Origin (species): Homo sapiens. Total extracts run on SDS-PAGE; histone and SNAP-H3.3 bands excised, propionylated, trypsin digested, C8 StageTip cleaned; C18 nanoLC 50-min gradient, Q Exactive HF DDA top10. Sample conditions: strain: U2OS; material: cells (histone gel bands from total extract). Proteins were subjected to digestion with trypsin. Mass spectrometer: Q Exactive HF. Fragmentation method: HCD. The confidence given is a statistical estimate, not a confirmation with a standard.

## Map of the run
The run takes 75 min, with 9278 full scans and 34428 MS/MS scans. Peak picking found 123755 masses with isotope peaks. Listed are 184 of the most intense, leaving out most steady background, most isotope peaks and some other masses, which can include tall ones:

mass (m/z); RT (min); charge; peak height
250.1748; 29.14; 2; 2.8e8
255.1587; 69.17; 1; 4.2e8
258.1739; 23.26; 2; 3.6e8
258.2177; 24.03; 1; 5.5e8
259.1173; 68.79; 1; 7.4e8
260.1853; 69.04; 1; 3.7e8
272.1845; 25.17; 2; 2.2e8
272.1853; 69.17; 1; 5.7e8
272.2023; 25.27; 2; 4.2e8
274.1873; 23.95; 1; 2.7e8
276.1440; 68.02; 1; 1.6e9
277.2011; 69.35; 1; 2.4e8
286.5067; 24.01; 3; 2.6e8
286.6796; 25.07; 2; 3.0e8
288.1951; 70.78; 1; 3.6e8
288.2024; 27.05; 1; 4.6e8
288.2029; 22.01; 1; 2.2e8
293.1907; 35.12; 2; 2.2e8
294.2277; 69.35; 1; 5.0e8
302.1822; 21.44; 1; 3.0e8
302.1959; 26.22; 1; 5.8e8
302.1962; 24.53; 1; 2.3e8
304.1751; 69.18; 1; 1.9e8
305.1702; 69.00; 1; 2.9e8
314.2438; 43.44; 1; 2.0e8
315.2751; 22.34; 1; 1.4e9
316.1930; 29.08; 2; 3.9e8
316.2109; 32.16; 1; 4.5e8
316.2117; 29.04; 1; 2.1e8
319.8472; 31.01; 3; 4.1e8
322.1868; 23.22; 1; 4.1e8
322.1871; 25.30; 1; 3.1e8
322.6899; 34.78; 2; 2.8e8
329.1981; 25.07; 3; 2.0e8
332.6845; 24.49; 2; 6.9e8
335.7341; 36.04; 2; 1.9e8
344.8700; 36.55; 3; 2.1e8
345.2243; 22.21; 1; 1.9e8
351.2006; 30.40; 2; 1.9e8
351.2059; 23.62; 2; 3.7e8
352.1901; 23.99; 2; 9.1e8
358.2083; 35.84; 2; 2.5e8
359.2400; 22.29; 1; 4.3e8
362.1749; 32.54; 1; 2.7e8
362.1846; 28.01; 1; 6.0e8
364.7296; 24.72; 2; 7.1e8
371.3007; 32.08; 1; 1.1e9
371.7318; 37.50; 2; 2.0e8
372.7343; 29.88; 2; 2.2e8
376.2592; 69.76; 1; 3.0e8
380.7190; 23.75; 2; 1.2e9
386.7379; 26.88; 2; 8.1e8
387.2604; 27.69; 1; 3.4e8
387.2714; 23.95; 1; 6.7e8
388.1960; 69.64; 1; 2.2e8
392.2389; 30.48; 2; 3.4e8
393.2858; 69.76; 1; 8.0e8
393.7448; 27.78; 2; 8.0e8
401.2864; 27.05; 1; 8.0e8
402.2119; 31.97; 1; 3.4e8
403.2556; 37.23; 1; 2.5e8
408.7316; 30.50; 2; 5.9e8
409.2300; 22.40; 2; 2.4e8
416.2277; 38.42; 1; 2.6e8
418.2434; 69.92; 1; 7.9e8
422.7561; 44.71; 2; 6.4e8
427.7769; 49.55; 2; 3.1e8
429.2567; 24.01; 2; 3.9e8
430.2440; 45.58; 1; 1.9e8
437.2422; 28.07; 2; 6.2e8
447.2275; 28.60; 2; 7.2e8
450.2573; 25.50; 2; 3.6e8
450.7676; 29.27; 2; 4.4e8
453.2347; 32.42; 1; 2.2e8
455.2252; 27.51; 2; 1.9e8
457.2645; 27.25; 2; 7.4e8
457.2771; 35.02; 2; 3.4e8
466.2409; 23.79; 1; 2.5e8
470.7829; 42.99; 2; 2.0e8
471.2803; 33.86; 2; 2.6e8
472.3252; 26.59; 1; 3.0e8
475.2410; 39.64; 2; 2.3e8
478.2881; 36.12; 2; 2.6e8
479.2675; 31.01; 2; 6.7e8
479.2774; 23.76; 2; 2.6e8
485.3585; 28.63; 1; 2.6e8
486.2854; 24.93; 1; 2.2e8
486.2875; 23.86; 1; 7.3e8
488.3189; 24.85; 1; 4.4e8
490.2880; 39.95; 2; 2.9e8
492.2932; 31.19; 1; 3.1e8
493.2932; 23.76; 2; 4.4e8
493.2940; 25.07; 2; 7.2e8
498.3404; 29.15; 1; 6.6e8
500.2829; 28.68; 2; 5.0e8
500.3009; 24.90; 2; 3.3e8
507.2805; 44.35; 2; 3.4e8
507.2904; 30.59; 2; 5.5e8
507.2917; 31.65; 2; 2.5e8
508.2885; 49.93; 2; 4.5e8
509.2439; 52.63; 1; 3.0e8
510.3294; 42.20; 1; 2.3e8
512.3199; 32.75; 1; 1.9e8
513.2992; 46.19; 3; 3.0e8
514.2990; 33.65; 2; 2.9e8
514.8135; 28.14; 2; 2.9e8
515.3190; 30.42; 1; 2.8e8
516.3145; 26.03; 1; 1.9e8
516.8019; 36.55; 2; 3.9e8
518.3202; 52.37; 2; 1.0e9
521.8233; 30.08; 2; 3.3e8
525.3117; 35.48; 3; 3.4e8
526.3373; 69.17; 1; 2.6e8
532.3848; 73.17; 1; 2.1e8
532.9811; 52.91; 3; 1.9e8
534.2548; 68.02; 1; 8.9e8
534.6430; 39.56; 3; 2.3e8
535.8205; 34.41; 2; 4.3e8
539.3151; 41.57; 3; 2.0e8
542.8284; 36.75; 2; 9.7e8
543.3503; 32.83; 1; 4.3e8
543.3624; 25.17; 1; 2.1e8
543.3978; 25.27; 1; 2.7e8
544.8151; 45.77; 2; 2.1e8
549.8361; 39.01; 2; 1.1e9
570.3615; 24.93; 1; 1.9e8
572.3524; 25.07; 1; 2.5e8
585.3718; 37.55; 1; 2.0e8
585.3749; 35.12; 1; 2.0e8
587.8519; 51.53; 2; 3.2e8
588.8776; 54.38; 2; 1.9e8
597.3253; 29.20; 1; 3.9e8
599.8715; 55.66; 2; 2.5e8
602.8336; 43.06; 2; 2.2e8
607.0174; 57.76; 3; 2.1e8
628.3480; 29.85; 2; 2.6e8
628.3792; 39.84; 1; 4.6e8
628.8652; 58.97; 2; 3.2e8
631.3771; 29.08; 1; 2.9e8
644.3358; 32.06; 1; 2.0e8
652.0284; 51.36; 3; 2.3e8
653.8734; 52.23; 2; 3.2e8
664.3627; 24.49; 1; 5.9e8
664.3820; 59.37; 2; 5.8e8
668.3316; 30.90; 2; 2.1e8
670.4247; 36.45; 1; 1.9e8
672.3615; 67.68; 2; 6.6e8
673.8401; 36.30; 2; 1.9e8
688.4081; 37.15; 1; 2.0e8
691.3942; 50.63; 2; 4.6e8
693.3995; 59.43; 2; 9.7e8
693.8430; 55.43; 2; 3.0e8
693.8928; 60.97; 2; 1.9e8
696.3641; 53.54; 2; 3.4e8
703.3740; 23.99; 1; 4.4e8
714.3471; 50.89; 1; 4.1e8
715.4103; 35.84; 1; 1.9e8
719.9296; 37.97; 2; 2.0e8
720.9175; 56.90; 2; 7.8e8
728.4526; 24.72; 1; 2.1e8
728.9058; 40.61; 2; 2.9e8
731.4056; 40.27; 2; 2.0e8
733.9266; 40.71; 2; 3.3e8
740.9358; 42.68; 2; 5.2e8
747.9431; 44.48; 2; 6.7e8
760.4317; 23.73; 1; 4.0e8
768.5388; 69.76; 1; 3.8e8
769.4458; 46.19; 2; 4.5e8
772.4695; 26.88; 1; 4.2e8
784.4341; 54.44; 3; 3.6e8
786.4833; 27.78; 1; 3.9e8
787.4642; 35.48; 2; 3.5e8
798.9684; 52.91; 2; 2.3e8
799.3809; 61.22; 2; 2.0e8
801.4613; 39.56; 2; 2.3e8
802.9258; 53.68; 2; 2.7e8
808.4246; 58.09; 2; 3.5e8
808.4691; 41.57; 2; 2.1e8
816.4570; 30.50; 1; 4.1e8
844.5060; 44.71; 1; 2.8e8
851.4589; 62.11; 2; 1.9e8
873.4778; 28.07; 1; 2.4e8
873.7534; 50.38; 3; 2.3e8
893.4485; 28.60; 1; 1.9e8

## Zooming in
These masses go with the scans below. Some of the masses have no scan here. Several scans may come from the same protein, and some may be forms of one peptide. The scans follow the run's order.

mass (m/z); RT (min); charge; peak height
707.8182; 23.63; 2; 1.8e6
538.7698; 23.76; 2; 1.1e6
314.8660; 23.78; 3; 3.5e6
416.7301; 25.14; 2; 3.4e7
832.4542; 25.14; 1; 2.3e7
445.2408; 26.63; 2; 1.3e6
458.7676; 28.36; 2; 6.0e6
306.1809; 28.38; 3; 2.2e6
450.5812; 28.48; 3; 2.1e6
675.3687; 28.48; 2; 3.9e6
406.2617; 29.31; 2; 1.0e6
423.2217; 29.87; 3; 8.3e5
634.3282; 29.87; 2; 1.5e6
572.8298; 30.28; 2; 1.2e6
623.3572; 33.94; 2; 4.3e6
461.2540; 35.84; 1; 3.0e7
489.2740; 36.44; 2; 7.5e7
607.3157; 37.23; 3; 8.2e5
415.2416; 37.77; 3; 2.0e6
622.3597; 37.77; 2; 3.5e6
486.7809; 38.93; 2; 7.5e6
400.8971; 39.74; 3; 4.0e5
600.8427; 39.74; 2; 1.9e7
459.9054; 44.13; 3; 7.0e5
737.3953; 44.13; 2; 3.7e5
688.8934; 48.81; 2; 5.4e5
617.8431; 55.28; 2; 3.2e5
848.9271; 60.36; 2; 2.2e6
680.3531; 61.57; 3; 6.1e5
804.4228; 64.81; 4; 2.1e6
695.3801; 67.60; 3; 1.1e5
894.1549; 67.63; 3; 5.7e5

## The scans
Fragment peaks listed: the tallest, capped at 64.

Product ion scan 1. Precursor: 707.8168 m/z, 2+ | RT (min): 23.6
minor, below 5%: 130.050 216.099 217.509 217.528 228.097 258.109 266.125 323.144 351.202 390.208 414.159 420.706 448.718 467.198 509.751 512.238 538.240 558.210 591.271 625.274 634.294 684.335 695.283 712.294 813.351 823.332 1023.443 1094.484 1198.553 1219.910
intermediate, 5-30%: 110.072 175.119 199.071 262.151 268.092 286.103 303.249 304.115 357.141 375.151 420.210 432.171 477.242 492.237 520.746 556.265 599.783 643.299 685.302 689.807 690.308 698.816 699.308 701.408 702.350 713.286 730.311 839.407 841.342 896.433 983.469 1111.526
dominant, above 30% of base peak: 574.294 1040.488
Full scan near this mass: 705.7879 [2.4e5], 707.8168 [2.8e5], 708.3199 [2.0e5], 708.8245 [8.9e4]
Ion assignments:
y5	574.294
y10	1040.488
y6	702.350
b9	841.342
b3-H2O	286.103
b8	713.286
y8	896.433
y10++	520.746
b8++	357.141
precursor-NH3++	699.308
y9	983.469
y11	1111.526
precursor-H2O++	698.816
y11++	556.265
y7	839.407
y13++	643.299
b3	304.115
b2-H2O	199.071
y12++	599.783
y7++	420.210
b5	432.171
b4	375.151
imm(H)	110.072
y1	175.119
y9++	492.237
y2	262.151
y4	477.242
int HQ	266.125
y8++	448.718
a9	813.351
y12	1198.553
y13-H2O++	634.294
b7-H2O	558.210
b9-H2O	823.332
y12-NH3++	591.271
int SQ	216.099
y6-H2O	684.335
b8-H2O	695.283
b1	130.050
int GHQ	323.144
b5-H2O	414.159
y3	390.208
y10-NH3++	512.238
y11-NH3	1094.484
Peptide: (ac)-SSSAGSGHQPSQSR [very high, 99%]
Protein: Eukaryotic translation initiation factor 4E-binding protein 2 (EIF4EBP2, Q13542)

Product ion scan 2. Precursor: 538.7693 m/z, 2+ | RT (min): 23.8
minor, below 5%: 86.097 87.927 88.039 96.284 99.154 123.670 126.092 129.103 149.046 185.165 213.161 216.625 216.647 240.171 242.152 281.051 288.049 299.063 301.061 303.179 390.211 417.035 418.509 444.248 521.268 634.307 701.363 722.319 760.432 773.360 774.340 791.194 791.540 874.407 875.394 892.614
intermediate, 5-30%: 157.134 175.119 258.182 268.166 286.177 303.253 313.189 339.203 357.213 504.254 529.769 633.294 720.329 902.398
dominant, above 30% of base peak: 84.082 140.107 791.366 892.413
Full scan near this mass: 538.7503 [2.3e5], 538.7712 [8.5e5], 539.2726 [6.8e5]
Ion assignments:
y7	791.366
y8	892.413
y6	720.329
a2	258.182
a1	157.134
b2	286.177
y5	633.294
y4	504.254
b3	357.213
y1	175.119
precursor-H2O++	529.769
b2-H2O	268.166
b3-H2O	339.203
y8-H2O	874.407
y7-NH3	774.340
y3	390.211
y7-H2O	773.360
y2	303.179
y8-NH3	875.394
b4	444.248
Peptide: K(prop)TASENSQR [high, 85%]
Protein: Inhibitor of nuclear factor kappa-B kinase-interacting protein (IKBIP, Q70UQ0)

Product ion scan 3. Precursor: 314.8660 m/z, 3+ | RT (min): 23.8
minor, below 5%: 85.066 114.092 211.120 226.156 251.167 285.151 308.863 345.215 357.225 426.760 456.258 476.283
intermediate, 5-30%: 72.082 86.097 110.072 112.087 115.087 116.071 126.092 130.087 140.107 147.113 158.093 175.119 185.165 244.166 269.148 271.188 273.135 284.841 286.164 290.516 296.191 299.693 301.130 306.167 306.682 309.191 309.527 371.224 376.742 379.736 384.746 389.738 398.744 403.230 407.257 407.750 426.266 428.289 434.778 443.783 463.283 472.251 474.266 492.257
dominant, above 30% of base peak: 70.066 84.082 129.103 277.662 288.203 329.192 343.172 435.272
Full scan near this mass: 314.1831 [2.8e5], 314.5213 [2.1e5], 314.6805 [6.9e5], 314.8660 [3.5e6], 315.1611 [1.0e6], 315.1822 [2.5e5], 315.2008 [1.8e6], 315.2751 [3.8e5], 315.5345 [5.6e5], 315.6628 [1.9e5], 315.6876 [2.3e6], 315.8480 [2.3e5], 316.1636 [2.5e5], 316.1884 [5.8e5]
Ion assignments:
imm(K-NH3)	84.082
y1-H2O	129.103
imm(P)	70.066
y1-NH3	130.087
y1	147.113
imm(R-NH3)	112.087
b6++	398.744
y6++	379.736
precursor-NH3+++	309.191
b6-H2O++	389.738
b4++	299.693
y6-NH3++	371.224
y2-NH3++	116.071
y3	345.215
precursor-H2O+++	308.863
Peptide: K(prop)RTRPTK [very low, 30%]
Protein: Large ribosomal subunit protein eL28 (RPL28, P46779), if the peptide is right

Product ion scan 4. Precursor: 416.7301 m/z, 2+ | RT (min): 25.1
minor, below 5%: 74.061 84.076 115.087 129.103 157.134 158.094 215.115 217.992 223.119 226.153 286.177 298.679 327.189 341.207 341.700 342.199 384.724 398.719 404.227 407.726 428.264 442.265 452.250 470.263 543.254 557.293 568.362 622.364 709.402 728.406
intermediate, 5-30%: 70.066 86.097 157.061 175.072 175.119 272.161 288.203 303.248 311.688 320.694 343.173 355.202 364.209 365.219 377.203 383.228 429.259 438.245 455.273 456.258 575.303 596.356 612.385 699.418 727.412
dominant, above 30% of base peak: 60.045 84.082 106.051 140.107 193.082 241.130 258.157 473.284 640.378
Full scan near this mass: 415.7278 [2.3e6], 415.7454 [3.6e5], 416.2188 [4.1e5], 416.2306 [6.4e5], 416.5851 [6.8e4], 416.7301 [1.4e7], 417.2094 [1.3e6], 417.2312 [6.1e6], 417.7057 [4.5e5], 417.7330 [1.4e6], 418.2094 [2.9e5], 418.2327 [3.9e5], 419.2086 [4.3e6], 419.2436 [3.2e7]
Ion assignments:
y1	106.051
y2	193.082
b2-NH3	241.130
b5	640.378
b2	258.157
imm(S)	60.045
b6++	364.209
y2-H2O	175.072
b4	456.258
a5	612.385
b5++	320.694
b5-H2O++	311.688
imm(P)	70.066
int K(prop)S	272.161
b6	727.412
a6	699.418
b4-H2O	438.245
int PTK(prop)-H2O	365.219
y5	575.303
y3	377.203
int PTK(prop)	383.228
precursor-H2O++	407.726
int PTK(prop)S	470.263
a4	428.264
b6-H2O	709.402
int TK(prop)	286.177
y5-H2O	557.293
b5-H2O	622.364
a1	74.061
Peptide: TRPTK(prop)SS [high, 90%]
Protein: Large ribosomal subunit protein eL28 (RPL28, P46779)

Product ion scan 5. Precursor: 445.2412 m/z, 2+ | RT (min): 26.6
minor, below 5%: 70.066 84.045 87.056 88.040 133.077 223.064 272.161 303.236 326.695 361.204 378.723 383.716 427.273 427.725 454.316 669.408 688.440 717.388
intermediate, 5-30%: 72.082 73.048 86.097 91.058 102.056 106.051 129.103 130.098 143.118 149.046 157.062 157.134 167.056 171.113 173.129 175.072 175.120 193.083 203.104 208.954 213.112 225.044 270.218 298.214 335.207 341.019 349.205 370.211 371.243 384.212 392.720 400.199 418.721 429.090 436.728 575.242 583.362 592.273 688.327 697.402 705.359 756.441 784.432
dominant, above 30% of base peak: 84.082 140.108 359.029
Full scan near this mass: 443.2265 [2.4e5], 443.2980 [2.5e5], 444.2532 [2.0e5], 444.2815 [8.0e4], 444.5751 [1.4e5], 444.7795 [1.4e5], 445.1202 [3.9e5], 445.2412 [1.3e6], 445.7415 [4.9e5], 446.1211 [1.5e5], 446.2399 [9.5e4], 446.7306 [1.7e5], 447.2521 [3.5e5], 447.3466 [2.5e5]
Ion assignments:
b5	697.402
y1	106.051
a2	270.218
imm(L/I)	86.097
y2	193.083
b5++	349.205
y5	592.273
b2	298.214
b6++	392.720
b4	583.362
y5-NH3	575.242
a1	157.134
y2-H2O	175.072
precursor-NH3++	436.728
b6	784.432
y6	705.359
a6	756.441
imm(E)	102.056
y6-NH3	688.327
b6-NH3++	384.212
int REN	400.199
imm(E-H2O)	84.045
a5	669.408
b6-H2O++	383.716
imm(N)	87.056
b3	454.316
y1-H2O	88.040
Peptide: K(prop)LRENSS [high, 85%]
Protein: Leucine-rich PPR motif-containing protein, mitochondrial (LRPPRC, P42704)

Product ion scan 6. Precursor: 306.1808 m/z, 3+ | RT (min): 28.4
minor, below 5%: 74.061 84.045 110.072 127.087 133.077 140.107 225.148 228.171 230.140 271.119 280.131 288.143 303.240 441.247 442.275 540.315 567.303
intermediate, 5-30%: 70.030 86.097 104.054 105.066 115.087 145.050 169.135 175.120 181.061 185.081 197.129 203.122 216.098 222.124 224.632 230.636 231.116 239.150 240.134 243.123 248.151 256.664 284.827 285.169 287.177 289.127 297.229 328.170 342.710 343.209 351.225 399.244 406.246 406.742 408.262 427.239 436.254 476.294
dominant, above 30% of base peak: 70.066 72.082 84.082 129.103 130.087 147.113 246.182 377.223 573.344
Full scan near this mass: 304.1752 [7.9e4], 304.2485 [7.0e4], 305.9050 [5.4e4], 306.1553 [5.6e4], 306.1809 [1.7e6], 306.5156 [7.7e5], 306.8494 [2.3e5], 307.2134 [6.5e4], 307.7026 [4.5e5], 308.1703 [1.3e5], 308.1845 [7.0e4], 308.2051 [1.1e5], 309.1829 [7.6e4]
Ion assignments:
y1-H2O	129.103
imm(K-NH3)	84.082
y1	147.113
y5	573.344
imm(V)	72.082
y3	377.223
imm(P)	70.066
y2	246.182
y1-NH3	130.087
imm(M)	104.054
int VM-CO	203.122
int PVM	328.170
y7-NH3++	406.742
b2	216.098
int PV	197.129
int PV-CO	169.135
int VM	231.116
int PVMV	427.239
y5++	287.177
y4	476.294
y6-NH3++	342.710
y6++	351.225
imm(Q-NH3)	84.045
b4	441.247
b5	540.315
y2-H2O	228.171
y1++	74.061
Peptide: SQKPVMVK [very high, 99%]
Protein: Large ribosomal subunit protein eL28 (RPL28, P46779)

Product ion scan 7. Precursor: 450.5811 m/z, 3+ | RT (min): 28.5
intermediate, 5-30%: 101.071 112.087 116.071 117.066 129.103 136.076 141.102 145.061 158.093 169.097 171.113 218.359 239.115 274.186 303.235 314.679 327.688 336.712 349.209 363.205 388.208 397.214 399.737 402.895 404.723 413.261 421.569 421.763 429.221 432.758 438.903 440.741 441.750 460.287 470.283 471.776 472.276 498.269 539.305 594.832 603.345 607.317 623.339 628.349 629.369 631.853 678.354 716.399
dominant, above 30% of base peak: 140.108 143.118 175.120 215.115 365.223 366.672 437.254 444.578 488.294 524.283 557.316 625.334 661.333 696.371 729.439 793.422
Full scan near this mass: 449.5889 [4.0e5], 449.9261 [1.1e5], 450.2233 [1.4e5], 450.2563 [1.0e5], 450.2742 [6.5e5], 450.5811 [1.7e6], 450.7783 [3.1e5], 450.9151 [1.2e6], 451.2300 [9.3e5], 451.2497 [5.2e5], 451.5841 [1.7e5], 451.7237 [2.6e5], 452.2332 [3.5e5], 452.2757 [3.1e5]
Ion assignments:
y5	625.334
y1	175.120
y4	524.283
precursor-H2O+++	444.578
b5	557.316
y6	696.371
b4++	215.115
y7	793.422
y3	437.254
y11++	631.853
b2	145.061
y10++	603.345
y1-NH3	158.093
a2	117.066
y9++	539.305
int GQRK	470.283
b8-H2O++	404.723
y7++	397.214
b6++	327.688
b7++	363.205
y2	274.186
b4	429.221
int QRK	413.261
int PA-CO	141.102
imm(Q)	101.071
y11+++	421.569
y5-H2O	607.317
int PA	169.097
y11-NH3++	623.339
y6-H2O	678.354
y7-H2O++	388.208
y10-NH3++	594.832
imm(R-NH3)	112.087
imm(Y)	136.076
Peptide: SGQRKPATSYVR [very high, 99%]
Protein: Large ribosomal subunit protein eL28 (RPL28, P46779)

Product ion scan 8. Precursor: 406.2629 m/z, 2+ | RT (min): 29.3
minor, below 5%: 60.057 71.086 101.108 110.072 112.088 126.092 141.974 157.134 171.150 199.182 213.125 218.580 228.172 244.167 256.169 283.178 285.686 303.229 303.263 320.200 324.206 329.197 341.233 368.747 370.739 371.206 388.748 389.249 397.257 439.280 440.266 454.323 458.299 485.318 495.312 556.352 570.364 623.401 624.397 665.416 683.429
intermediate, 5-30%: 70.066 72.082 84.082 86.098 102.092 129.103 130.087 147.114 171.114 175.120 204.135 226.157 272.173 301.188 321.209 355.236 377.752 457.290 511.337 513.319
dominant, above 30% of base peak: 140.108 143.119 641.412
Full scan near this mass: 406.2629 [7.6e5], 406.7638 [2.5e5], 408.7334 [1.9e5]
Ion assignments:
a2	143.119
y5	641.412
imm(L/I)	86.098
imm(K-NH3)	84.082
y4	457.290
y6++	377.752
y5++	321.209
y1-H2O	129.103
y3	301.188
b2	171.114
imm(P)	70.066
y1	147.114
b4	511.337
b3	355.236
y1-NH3	130.087
y2	204.135
int K(prop)R	341.233
b4++	256.169
b6-H2O++	324.206
b6	665.416
y4-H2O	439.280
y3-H2O	283.178
y4-NH3	440.266
precursor-H2O++	397.257
imm(R-NH3)	112.088
imm(K)	101.108
Peptide: GLK(prop)RPGK [high, 90%]
Protein: Probable rRNA-processing protein EBP2 (EBNA1BP2, Q99848)

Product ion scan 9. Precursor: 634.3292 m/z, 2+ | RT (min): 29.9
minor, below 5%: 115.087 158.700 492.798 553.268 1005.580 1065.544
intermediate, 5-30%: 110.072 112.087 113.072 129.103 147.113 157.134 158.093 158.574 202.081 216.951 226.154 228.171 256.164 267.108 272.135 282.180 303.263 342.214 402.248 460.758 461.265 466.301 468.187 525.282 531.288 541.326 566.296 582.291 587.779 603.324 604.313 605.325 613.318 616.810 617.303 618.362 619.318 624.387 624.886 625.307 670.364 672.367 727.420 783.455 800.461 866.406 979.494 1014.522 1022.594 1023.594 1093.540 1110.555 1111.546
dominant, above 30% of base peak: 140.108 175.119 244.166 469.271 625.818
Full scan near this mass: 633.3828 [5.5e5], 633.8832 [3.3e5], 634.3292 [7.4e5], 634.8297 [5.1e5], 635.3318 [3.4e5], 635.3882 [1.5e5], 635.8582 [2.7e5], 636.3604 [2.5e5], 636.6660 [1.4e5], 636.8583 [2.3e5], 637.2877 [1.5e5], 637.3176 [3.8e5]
Ion assignments:
precursor-NH3++	625.818
y1	175.119
y7++	469.271
b9	1093.540
imm(H)	110.072
b4	468.187
y7-NH3++	460.758
y6-NH3	783.455
y5-NH3	670.364
y3	402.248
y6	800.461
b7	866.406
y4	531.288
b2	202.081
imm(R-NH3)	112.087
y1-NH3	158.093
int EH	267.108
y2-NH3	272.135
y9-NH3++	582.291
y8-NH3++	525.282
b8	979.494
a9	1065.544
Peptide: SNEHIRELNR [very high, 99%]
Protein: Annexin A11 (ANXA11, P50995)

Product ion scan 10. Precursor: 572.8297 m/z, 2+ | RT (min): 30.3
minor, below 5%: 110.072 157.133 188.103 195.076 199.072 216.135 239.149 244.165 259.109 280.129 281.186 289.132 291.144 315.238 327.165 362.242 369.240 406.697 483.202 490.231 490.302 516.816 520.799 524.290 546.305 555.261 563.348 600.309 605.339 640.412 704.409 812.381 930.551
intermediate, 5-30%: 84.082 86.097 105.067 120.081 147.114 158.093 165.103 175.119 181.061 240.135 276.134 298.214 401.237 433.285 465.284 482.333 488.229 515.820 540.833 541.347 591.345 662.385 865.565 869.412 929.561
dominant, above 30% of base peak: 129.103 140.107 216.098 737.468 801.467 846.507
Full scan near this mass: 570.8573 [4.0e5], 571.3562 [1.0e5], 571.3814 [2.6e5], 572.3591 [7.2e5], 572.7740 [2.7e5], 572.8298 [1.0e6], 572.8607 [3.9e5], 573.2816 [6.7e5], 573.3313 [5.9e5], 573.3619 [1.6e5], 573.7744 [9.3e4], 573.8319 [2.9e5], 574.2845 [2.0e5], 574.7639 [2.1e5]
Against scan 6, this peptide measures about 228.12 Da heavier. Shared peaks include that scan's b2. Moved by the same mass, divided by the ion's charge: scan 6's y3 to 605.339 (y4 here), y4 to 704.409 (y5 here), y5 to 801.467 (y6 here), y5++ to 401.237 (y6++ here), y6++ to 465.284 (y7++ here).
Ion assignments:
y6	801.467
y6-CH4SO	737.468
b2	216.098
imm(K-NH3)	84.082
y7++	465.284
y1	175.119
y7	929.561
precursor-CH4SO++	540.833
y7-CH4SO	865.565
y7-CH4SO++	433.285
y1-NH3	158.093
y6++	401.237
y4-CH4SO	541.347
b3-NH3	327.165
b2-NH3	199.072
y6-CH4SO++	369.240
y8-NH3++	520.799
y5	704.409
y4	605.339
a2	188.103
y5-CH4SO	640.412
Peptide: SQKPVM(ox)VK(prop)R [high, 85%]
Protein: Large ribosomal subunit protein eL28 (RPL28, P46779)

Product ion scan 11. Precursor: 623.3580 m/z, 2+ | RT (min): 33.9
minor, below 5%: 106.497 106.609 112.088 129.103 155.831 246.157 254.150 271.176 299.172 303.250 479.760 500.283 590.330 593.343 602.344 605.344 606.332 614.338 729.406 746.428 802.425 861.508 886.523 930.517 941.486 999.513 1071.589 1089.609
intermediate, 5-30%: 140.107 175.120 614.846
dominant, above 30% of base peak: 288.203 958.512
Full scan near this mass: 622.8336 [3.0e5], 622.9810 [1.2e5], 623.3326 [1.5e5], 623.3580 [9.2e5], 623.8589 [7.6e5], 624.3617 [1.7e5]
Ion assignments:
y2	288.203
b7	958.512
precursor-NH3++	614.846
y1	175.120
b7-NH3	941.486
b8	1071.589
b5	746.428
y4	500.283
a2	271.176
b2	299.172
y6-NH3	802.425
y7-NH3	930.517
imm(R-NH3)	112.088
b4	590.330
b5-NH3	729.406
b7++	479.760
Peptide: K(prop)NKYRPDLR [moderate, 80%]
Protein: Large ribosomal subunit protein eL28 (RPL28, P46779), if the peptide is right

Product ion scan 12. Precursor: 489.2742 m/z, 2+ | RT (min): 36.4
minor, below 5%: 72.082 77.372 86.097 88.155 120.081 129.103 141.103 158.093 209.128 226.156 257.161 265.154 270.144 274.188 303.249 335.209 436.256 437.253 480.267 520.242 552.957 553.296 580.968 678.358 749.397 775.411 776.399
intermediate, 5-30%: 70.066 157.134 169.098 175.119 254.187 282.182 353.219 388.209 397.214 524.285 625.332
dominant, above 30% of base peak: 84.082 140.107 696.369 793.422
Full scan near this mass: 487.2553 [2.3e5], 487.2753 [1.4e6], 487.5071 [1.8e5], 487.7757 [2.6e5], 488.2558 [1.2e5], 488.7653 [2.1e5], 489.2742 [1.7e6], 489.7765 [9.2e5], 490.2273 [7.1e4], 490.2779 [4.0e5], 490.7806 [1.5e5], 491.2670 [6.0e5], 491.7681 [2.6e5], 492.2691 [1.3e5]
Relative to scan 7, the neutral mass is about 372.19 Da lighter. Recurring here: scan 7's y1, y2, y3, y4, y5, y6, y7 and y7++.
Ion assignments:
y7	793.422
y6	696.369
y7++	397.214
y5	625.332
imm(P)	70.066
a1	157.134
a2	254.187
y1	175.119
b3	353.219
y4	524.285
b2	282.182
y7-H2O++	388.209
int PA	169.098
int PA-CO	141.103
y7-H2O	775.411
y7-NH3	776.399
precursor-H2O++	480.267
imm(V)	72.082
y6-H2O	678.358
y3	437.253
y2-NH3	257.161
int PAT	270.144
y1-NH3	158.093
b3-H2O	335.209
y2	274.188
int PATSY	520.242
b4-H2O	436.256
b2-NH3	265.154
Peptide: K(prop)PATSYVR [moderate, 70%]; or (prop)-KPATSYVR [very low, 20%]
Positional isomers that this scan does not fully resolve.
Protein: Large ribosomal subunit protein eL28 (RPL28, P46779)

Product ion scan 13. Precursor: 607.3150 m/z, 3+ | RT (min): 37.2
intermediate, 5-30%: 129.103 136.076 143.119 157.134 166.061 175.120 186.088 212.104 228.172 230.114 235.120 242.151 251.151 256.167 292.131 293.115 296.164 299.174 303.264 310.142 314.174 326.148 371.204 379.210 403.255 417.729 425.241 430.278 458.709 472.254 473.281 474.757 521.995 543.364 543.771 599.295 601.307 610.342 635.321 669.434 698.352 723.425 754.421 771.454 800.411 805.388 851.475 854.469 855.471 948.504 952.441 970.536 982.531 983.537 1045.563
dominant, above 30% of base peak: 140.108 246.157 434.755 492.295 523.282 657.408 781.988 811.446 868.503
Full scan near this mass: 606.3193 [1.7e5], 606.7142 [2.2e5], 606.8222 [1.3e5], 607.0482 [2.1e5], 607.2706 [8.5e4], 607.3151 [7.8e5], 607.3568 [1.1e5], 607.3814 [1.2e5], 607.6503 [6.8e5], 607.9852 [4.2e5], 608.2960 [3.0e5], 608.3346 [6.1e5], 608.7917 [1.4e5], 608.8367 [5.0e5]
Ion assignments:
y7	868.503
y7++	434.755
y2	246.157
y5	657.408
y3	430.278
y6	771.454
imm(Y)	136.076
y4	543.364
y1	175.120
y7-NH3	851.475
b4	472.254
b8	952.441
b5	635.321
b7-H2O	805.388
b3	371.204
y6-NH3	754.421
int PNN	326.148
Peptide: NKQTYSTEPNNLK(prop)AR [high, 90%]
Protein: Large ribosomal subunit protein eL28 (RPL28, P46779)

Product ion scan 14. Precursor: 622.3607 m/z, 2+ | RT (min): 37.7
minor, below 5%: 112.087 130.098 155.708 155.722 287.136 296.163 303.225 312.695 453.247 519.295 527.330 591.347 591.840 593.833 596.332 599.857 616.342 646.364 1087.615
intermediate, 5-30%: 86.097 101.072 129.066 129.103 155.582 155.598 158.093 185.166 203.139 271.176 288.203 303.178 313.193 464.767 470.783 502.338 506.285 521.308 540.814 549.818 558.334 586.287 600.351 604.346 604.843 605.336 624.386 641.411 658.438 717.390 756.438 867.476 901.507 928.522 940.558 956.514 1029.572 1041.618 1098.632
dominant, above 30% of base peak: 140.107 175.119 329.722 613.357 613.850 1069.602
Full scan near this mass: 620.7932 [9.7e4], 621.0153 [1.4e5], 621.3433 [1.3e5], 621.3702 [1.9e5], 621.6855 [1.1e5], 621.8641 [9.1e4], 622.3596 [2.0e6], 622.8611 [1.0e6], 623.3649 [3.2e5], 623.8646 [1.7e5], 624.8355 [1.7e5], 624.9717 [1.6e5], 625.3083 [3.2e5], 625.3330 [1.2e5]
Ion assignments:
y1	175.119
precursor-NH3++	613.850
y5++	329.722
b10	1069.602
precursor-H2O++	613.357
imm(L/I)	86.097
y6-NH3	756.438
y8-NH3	1041.618
b9	956.514
y7-NH3	940.558
y5	658.438
a2	101.072
y9++	558.334
y9-NH3++	549.818
y4	502.338
y2-NH3	271.176
a3	158.093
b6	586.287
b2	129.066
y8-NH3++	521.308
y9-NH3	1098.632
y7-NH3++	470.783
y2	288.203
y5-NH3	641.411
a9	928.522
imm(R-NH3)	112.087
b5-H2O	453.247
b4	287.136
Peptide: GAGTK(prop)DRTLIR [high, 90%]
Protein: Annexin A11 (ANXA11, P50995)

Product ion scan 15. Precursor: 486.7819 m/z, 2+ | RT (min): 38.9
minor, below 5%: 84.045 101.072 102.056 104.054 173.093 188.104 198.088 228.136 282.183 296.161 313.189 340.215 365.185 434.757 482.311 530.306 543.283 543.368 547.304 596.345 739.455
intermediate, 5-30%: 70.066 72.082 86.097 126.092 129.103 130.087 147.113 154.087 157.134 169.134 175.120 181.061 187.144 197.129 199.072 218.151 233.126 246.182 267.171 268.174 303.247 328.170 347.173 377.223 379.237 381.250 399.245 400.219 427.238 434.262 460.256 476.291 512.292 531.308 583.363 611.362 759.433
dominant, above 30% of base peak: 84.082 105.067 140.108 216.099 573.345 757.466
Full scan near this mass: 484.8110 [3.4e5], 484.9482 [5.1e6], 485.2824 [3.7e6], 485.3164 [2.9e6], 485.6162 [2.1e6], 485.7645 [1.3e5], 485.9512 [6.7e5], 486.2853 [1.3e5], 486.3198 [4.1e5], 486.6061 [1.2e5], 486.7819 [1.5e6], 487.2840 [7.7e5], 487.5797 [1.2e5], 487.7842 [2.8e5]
Against scan 6, this peptide measures about 56.03 Da heavier. Recurring here: scan 6's b2, y1, y2, y3, y4 and y5. Moved by the same mass, divided by the ion's charge: scan 6's b5 to 596.345, y6++ to 379.237.
Ion assignments:
y5	573.345
imm(K-NH3)	84.082
y6	757.466
b2	216.099
b3	400.219
y1	147.113
int PVM	328.170
y3	377.223
y1-H2O	129.103
imm(V)	72.082
y2	246.182
imm(P)	70.066
int PVMV	427.238
y1-NH3	130.087
int K(prop)PV	381.250
int K(prop)PVM	512.292
y6++	379.237
b2-NH3	199.072
y4	476.291
a2	188.104
b5	596.345
y7-NH3++	434.757
imm(M)	104.054
imm(Q-NH3)	84.045
b2-H2O	198.088
imm(Q)	101.072
Peptide: SQK(prop)PVMVK [high, 90%]
Protein: Large ribosomal subunit protein eL28 (RPL28, P46779)

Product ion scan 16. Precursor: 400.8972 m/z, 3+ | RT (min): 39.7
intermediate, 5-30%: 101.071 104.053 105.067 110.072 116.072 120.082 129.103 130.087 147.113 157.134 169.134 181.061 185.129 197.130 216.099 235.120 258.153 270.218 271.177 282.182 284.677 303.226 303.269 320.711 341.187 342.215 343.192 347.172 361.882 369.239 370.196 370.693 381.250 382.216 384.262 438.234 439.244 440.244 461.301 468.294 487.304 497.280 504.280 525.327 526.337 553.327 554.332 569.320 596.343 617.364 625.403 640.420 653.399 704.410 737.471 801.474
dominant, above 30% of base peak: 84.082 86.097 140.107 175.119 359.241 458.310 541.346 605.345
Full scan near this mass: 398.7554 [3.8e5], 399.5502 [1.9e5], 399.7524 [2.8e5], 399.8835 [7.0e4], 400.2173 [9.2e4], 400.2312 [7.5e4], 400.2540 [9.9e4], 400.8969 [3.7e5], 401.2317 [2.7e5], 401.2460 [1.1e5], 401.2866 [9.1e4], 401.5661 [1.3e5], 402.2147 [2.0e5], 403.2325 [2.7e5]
Relative to scan 10, the neutral mass is about 56.02 Da heavier. The peaks in common include that scan's b2, y1, y4, y5 and y6.
Ion assignments:
y3	458.310
y1	175.119
y4-CH4SO	541.346
y4	605.345
y2	359.241
y6-CH4SO	737.471
b2	216.099
b5	596.343
y5-CH4SO	640.420
int K(prop)PV	381.250
b4	497.280
y2-NH3	342.215
imm(Q)	101.071
imm(M)	104.053
b3-H2O	382.216
y5	704.410
y6	801.474
Peptide: SQK(prop)PVM(ox)VK(prop)R [high, 90%]
Protein: Large ribosomal subunit protein eL28 (RPL28, P46779)

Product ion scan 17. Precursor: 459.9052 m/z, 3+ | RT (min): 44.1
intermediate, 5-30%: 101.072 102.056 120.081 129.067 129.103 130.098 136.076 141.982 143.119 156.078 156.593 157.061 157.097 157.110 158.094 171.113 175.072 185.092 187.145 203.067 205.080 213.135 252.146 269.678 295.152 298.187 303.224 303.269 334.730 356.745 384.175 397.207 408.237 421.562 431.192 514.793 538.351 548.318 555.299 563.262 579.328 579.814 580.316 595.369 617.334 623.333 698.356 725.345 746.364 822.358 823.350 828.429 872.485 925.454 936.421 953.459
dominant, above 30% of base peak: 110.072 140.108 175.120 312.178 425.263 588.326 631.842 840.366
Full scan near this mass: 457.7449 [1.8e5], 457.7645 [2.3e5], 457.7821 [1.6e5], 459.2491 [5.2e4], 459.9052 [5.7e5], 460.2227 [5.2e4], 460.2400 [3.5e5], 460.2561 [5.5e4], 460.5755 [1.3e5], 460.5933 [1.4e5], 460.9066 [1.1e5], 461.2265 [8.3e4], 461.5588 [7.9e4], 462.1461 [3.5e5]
Ion assignments:
y3	425.263
y1	175.120
y9++	588.326
y2	312.178
b7	840.366
y10++	631.842
imm(H)	110.072
imm(F)	120.081
y5	595.369
y3++	213.135
a2	175.072
y9-NH3++ iso1	580.316
imm(Y)	136.076
y9-NH3++	579.814
b2	203.067
b8-NH3	936.421
y4	538.351
b7-H2O	822.358
y8++	514.793
y2-NH3	295.152
y10-NH3++	623.333
int GL-CO	143.119
y5++	298.187
y4++	269.678
y2++	156.593
int GL	171.113
y1-NH3	158.094
y1-H2O	157.110
y10+++	421.562
y3-NH3	408.237
Peptide: N(deam)SFRYNGLIHR [very high, 99%]
Protein: Large ribosomal subunit protein eL28 (RPL28, P46779)

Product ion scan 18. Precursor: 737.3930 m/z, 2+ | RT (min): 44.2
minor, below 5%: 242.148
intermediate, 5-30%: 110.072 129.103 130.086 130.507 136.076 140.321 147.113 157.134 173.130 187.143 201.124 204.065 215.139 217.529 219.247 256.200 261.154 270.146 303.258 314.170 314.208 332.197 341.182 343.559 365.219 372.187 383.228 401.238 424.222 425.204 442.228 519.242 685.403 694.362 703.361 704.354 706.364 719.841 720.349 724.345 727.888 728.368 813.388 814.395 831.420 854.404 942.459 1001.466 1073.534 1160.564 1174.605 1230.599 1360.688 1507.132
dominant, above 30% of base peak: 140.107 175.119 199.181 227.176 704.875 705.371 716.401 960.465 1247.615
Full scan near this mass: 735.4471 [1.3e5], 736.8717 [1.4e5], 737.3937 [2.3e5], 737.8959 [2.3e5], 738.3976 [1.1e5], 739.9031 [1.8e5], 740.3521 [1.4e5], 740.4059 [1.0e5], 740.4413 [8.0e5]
Ion assignments:
a2	199.181
y10	1247.615
y7	960.465
b2	227.176
y8	1073.534
y5	703.361
y4	519.242
y1-H2O	129.103
y9	1160.564
y6-NH3	814.395
b4-H2O	383.228
y2	261.154
y6	831.420
y10-NH3	1230.599
int IS	201.124
y7-H2O	942.459
y11	1360.688
b3	314.208
int IS-CO	173.130
y1-NH3	130.086
int EQK(prop)	442.228
y1	147.113
int K(prop)E	314.170
b4	401.238
int EQK(prop)-H2O	424.222
y3-H2O	372.187
Peptide: IISSIEQK(prop)EENK [high, 90%]
Protein: 14-3-3 protein epsilon (YWHAE, P62258)

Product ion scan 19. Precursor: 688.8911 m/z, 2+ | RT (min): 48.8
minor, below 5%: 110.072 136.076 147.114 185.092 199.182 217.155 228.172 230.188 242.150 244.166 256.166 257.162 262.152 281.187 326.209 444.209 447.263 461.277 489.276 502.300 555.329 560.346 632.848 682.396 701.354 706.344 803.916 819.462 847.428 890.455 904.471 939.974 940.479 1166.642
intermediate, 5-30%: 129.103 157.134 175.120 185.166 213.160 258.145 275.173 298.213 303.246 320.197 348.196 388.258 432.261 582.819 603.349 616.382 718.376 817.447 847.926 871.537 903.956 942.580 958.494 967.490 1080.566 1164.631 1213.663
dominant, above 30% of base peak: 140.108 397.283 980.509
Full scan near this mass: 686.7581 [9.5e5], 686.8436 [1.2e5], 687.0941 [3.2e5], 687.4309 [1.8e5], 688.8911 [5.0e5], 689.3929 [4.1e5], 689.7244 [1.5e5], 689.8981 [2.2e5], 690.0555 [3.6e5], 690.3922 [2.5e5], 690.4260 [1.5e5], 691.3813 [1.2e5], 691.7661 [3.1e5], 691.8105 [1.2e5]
Ion assignments:
y8	980.509
b3	397.283
y7	817.447
a2	185.166
y6	718.376
y9	1164.631
int K(prop)Y-CO	320.197
y5	603.349
int LK(prop)	298.213
y1-H2O	129.103
b2	213.160
y9++	582.819
int K(prop)Y	348.196
y2	275.173
y3	388.258
y2-NH3	258.145
int K(prop)YV	447.263
y4	502.300
int DTNL	444.209
y1	147.114
y2-H2O	257.162
imm(Y)	136.076
int LK(prop)Y	461.277
b4	560.346
y6-NH3	701.354
int LQ	242.150
Peptide: VLK(prop)YVDTNLQK [high, 90%]
Protein: Mortality factor 4-like protein 1 (MORF4L1, Q9UBU8)

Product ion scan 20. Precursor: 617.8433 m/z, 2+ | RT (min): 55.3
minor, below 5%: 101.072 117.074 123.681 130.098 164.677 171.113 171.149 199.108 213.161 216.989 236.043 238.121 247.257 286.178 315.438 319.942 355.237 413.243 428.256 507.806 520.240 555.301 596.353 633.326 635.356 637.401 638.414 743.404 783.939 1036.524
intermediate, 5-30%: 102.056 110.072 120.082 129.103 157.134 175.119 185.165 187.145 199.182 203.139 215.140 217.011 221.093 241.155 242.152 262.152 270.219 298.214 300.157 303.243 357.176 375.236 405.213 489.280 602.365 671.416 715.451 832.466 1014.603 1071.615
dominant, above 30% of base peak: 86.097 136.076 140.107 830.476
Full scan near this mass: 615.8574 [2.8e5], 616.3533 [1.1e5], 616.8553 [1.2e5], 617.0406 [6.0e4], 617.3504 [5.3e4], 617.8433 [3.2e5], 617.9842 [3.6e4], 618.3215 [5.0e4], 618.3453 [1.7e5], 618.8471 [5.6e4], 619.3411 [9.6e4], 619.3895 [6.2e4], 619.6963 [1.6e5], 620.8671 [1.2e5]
Ion assignments:
y7	830.476
imm(Y)	136.076
imm(L/I)	86.097
y5	602.365
y1	175.119
b3	405.213
y6	715.451
y9	1071.615
y4	489.280
y2	262.152
int GK(prop)	242.152
y8	1014.603
int GK(prop)D	357.176
y3	375.236
int K(prop)D	300.157
b2	221.093
b5	633.326
b4	520.240
int K(prop)DL	413.243
y8++	507.806
Peptide: YGK(prop)DLLNLSR [high, 90%]
Protein: Proline-serine-threonine phosphatase-interacting protein 2 (PSTPIP2, Q9H939)

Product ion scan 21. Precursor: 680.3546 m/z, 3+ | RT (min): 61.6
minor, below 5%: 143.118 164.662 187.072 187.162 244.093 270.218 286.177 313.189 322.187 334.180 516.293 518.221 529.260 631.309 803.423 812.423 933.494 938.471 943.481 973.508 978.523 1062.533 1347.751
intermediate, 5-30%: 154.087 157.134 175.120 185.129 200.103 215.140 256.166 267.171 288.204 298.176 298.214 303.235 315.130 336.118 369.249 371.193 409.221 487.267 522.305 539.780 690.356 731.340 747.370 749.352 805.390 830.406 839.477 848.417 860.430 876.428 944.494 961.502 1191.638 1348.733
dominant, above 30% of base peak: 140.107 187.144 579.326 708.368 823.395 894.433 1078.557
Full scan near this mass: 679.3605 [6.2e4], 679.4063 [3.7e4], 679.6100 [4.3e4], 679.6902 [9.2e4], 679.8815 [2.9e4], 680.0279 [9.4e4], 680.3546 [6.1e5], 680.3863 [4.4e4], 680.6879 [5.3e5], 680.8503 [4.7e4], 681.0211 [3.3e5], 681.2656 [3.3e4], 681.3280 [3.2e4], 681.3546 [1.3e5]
Ion assignments:
y8	894.433
y7	823.395
a2	187.144
y5	579.326
y6	708.368
y9	1078.557
b2	215.140
y3	409.221
y10	1191.638
y1	175.120
b8	848.417
int AQD	315.130
b8-H2O	830.406
b9	961.502
y6-H2O	690.356
int IA-CO	157.134
int LK(prop)	298.214
b7	749.352
int LK(prop)A	369.249
y4	522.305
y8-H2O	876.428
int K(prop)A	256.166
b7-H2O	731.340
int IA	185.129
y9++	539.780
int AQ	200.103
int K(prop)AD	371.193
y7-H2O	805.390
int DYG	336.118
int AD	187.072
b3	286.177
y2	322.187
b5	529.260
int QD	244.093
int IAQ	313.189
int LK(prop)-CO	270.218
Peptide: TIAQDYGVLK(prop)ADEGISFR [high, 90%]
Protein: Peroxiredoxin-1 (PRDX1, Q06830)

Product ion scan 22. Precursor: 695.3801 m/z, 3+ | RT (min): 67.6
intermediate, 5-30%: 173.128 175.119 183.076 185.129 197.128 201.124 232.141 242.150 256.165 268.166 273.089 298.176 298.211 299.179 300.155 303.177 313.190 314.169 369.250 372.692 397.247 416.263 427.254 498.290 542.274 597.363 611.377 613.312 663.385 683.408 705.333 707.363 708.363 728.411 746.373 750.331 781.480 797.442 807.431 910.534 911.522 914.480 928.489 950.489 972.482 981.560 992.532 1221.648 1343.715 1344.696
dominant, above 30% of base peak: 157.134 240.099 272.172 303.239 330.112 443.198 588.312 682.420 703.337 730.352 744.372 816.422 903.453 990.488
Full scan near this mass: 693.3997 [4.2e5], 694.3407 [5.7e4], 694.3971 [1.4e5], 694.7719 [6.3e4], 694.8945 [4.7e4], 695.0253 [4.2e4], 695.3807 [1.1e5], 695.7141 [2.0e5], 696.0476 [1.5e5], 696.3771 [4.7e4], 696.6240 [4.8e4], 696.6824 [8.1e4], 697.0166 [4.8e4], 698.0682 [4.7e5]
Ion assignments:
y7	703.337
y10	990.488
y6	588.312
y9	903.453
a2	157.134
b6	682.420
y8	816.422
y4	416.263
b8	910.534
b7	781.480
y1	175.119
b9	981.560
b2	185.129
int LS-CO	173.128
b4	498.290
int K(prop)L	298.211
int K(prop)LA	369.250
b5	611.377
y3	303.177
y2	232.141
int LS	201.124
y10-H2O	972.482
int IEK(prop)	427.254
b3	314.169
int AVE	300.155
int LAG	242.150
Peptide: AIEK(prop)LAVEALSSLDGDLAGR [high, 90%]
Protein: Creatine kinase B-type (CKB, P12277)

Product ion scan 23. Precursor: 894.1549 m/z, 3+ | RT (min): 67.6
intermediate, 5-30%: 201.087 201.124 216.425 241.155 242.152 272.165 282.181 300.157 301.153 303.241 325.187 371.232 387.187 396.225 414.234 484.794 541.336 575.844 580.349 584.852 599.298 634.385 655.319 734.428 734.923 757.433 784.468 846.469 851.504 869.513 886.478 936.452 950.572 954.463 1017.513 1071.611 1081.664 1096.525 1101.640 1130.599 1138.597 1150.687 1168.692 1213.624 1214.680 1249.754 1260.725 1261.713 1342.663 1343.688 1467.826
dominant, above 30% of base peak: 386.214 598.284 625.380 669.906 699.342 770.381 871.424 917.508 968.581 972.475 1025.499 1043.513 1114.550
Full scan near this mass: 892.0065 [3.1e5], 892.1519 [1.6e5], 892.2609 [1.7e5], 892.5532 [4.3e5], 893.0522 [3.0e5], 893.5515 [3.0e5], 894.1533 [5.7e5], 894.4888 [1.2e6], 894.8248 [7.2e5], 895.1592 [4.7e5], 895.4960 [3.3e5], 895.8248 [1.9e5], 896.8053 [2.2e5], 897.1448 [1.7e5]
Ion assignments:
y8	770.381
y10	972.475
y7	699.342
y11	1043.513
y9	871.424
y12	1114.550
y4	386.214
b12-H2O++	625.380
y11-H2O	1025.499
b13++	669.906
b9	968.581
b10	1081.664
b11-H2O	1150.687
y12-H2O	1096.525
int AE	201.087
b11-H2O++	575.844
y10-H2O	954.463
b8	869.513
int VAE	300.157
b14++ iso1	734.923
b14++	734.428
b5-H2O	396.225
b11++	584.852
b9++	484.794
b10++	541.336
int SVAE	387.187
b12-H2O	1249.754
b8-H2O	851.504
b4	301.153
b5	414.234
b12++	634.385
int VAA	242.152
y14	1342.663
b6-H2O	580.349
int SK(prop)V	371.232
int SL	201.124
b11	1168.692
b14	1467.826
b9-H2O	950.572
y13	1213.624
Peptide: AAASLK(prop)SK(prop)VLSVAEVAATTATPDGGPR [high, 85%]
Protein: N-alpha-acetyltransferase 30 (NAA30, Q147X3)

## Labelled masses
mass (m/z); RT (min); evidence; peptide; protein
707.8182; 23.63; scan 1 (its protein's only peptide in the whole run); (ac)-SSSAGSGHQPSQSR; EIF4EBP2 (rests on one peptide)
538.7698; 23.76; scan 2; K(prop)TASENSQR; IKBIP
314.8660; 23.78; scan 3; K(prop)RTRPTK (only a guess); RPL28, if the peptide is right
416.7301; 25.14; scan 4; TRPTK(prop)SS; RPL28
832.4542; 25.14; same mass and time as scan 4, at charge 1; TRPTK(prop)SS; RPL28
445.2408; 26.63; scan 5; K(prop)LRENSS; LRPPRC
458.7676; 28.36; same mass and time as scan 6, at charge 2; SQKPVMVK; RPL28
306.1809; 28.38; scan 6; SQKPVMVK; RPL28
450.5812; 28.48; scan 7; SGQRKPATSYVR; RPL28
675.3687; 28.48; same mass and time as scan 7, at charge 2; SGQRKPATSYVR; RPL28
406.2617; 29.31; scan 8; GLK(prop)RPGK; EBNA1BP2
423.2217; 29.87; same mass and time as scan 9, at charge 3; SNEHIRELNR; ANXA11
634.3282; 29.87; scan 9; SNEHIRELNR; ANXA11
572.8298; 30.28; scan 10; SQKPVM(ox)VK(prop)R; RPL28
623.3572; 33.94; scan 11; K(prop)NKYRPDLR (uncertain); RPL28, if the peptide is right
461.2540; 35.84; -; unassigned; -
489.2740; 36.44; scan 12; K(prop)PATSYVR (site uncertain); RPL28
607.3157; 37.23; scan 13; NKQTYSTEPNNLK(prop)AR; RPL28
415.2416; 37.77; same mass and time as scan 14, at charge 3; GAGTK(prop)DRTLIR; ANXA11
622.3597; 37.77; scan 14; GAGTK(prop)DRTLIR; ANXA11
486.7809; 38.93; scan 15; SQK(prop)PVMVK; RPL28
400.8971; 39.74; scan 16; SQK(prop)PVM(ox)VK(prop)R; RPL28
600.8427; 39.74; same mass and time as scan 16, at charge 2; SQK(prop)PVM(ox)VK(prop)R; RPL28
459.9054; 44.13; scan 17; N(deam)SFRYNGLIHR; RPL28
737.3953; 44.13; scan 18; IISSIEQK(prop)EENK; YWHAE
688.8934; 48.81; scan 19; VLK(prop)YVDTNLQK; MORF4L1
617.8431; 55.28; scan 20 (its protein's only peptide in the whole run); YGK(prop)DLLNLSR; PSTPIP2 (rests on one peptide)
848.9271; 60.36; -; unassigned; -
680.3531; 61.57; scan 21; TIAQDYGVLK(prop)ADEGISFR; PRDX1
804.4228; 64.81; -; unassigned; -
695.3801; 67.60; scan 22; AIEK(prop)LAVEALSSLDGDLAGR; CKB
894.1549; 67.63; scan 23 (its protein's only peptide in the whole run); AAASLK(prop)SK(prop)VLSVAEVAATTATPDGGPR; NAA30 (rests on one peptide)

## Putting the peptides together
- Scans 4, 6, 7, 10, 12, 13, 15, 16 and 17: 7 peptides of Large ribosomal subunit protein eL28 (RPL28, P46779). These scans cover residues 21-46, 68-79, 120-128 and 131-137 of its 137 residues. Scans 3 and 11 may belong here too.
- Scans 9 and 14: 2 peptides of Annexin A11 (ANXA11, P50995). These scans cover residues 303-312 and 446-456 of its 505 residues.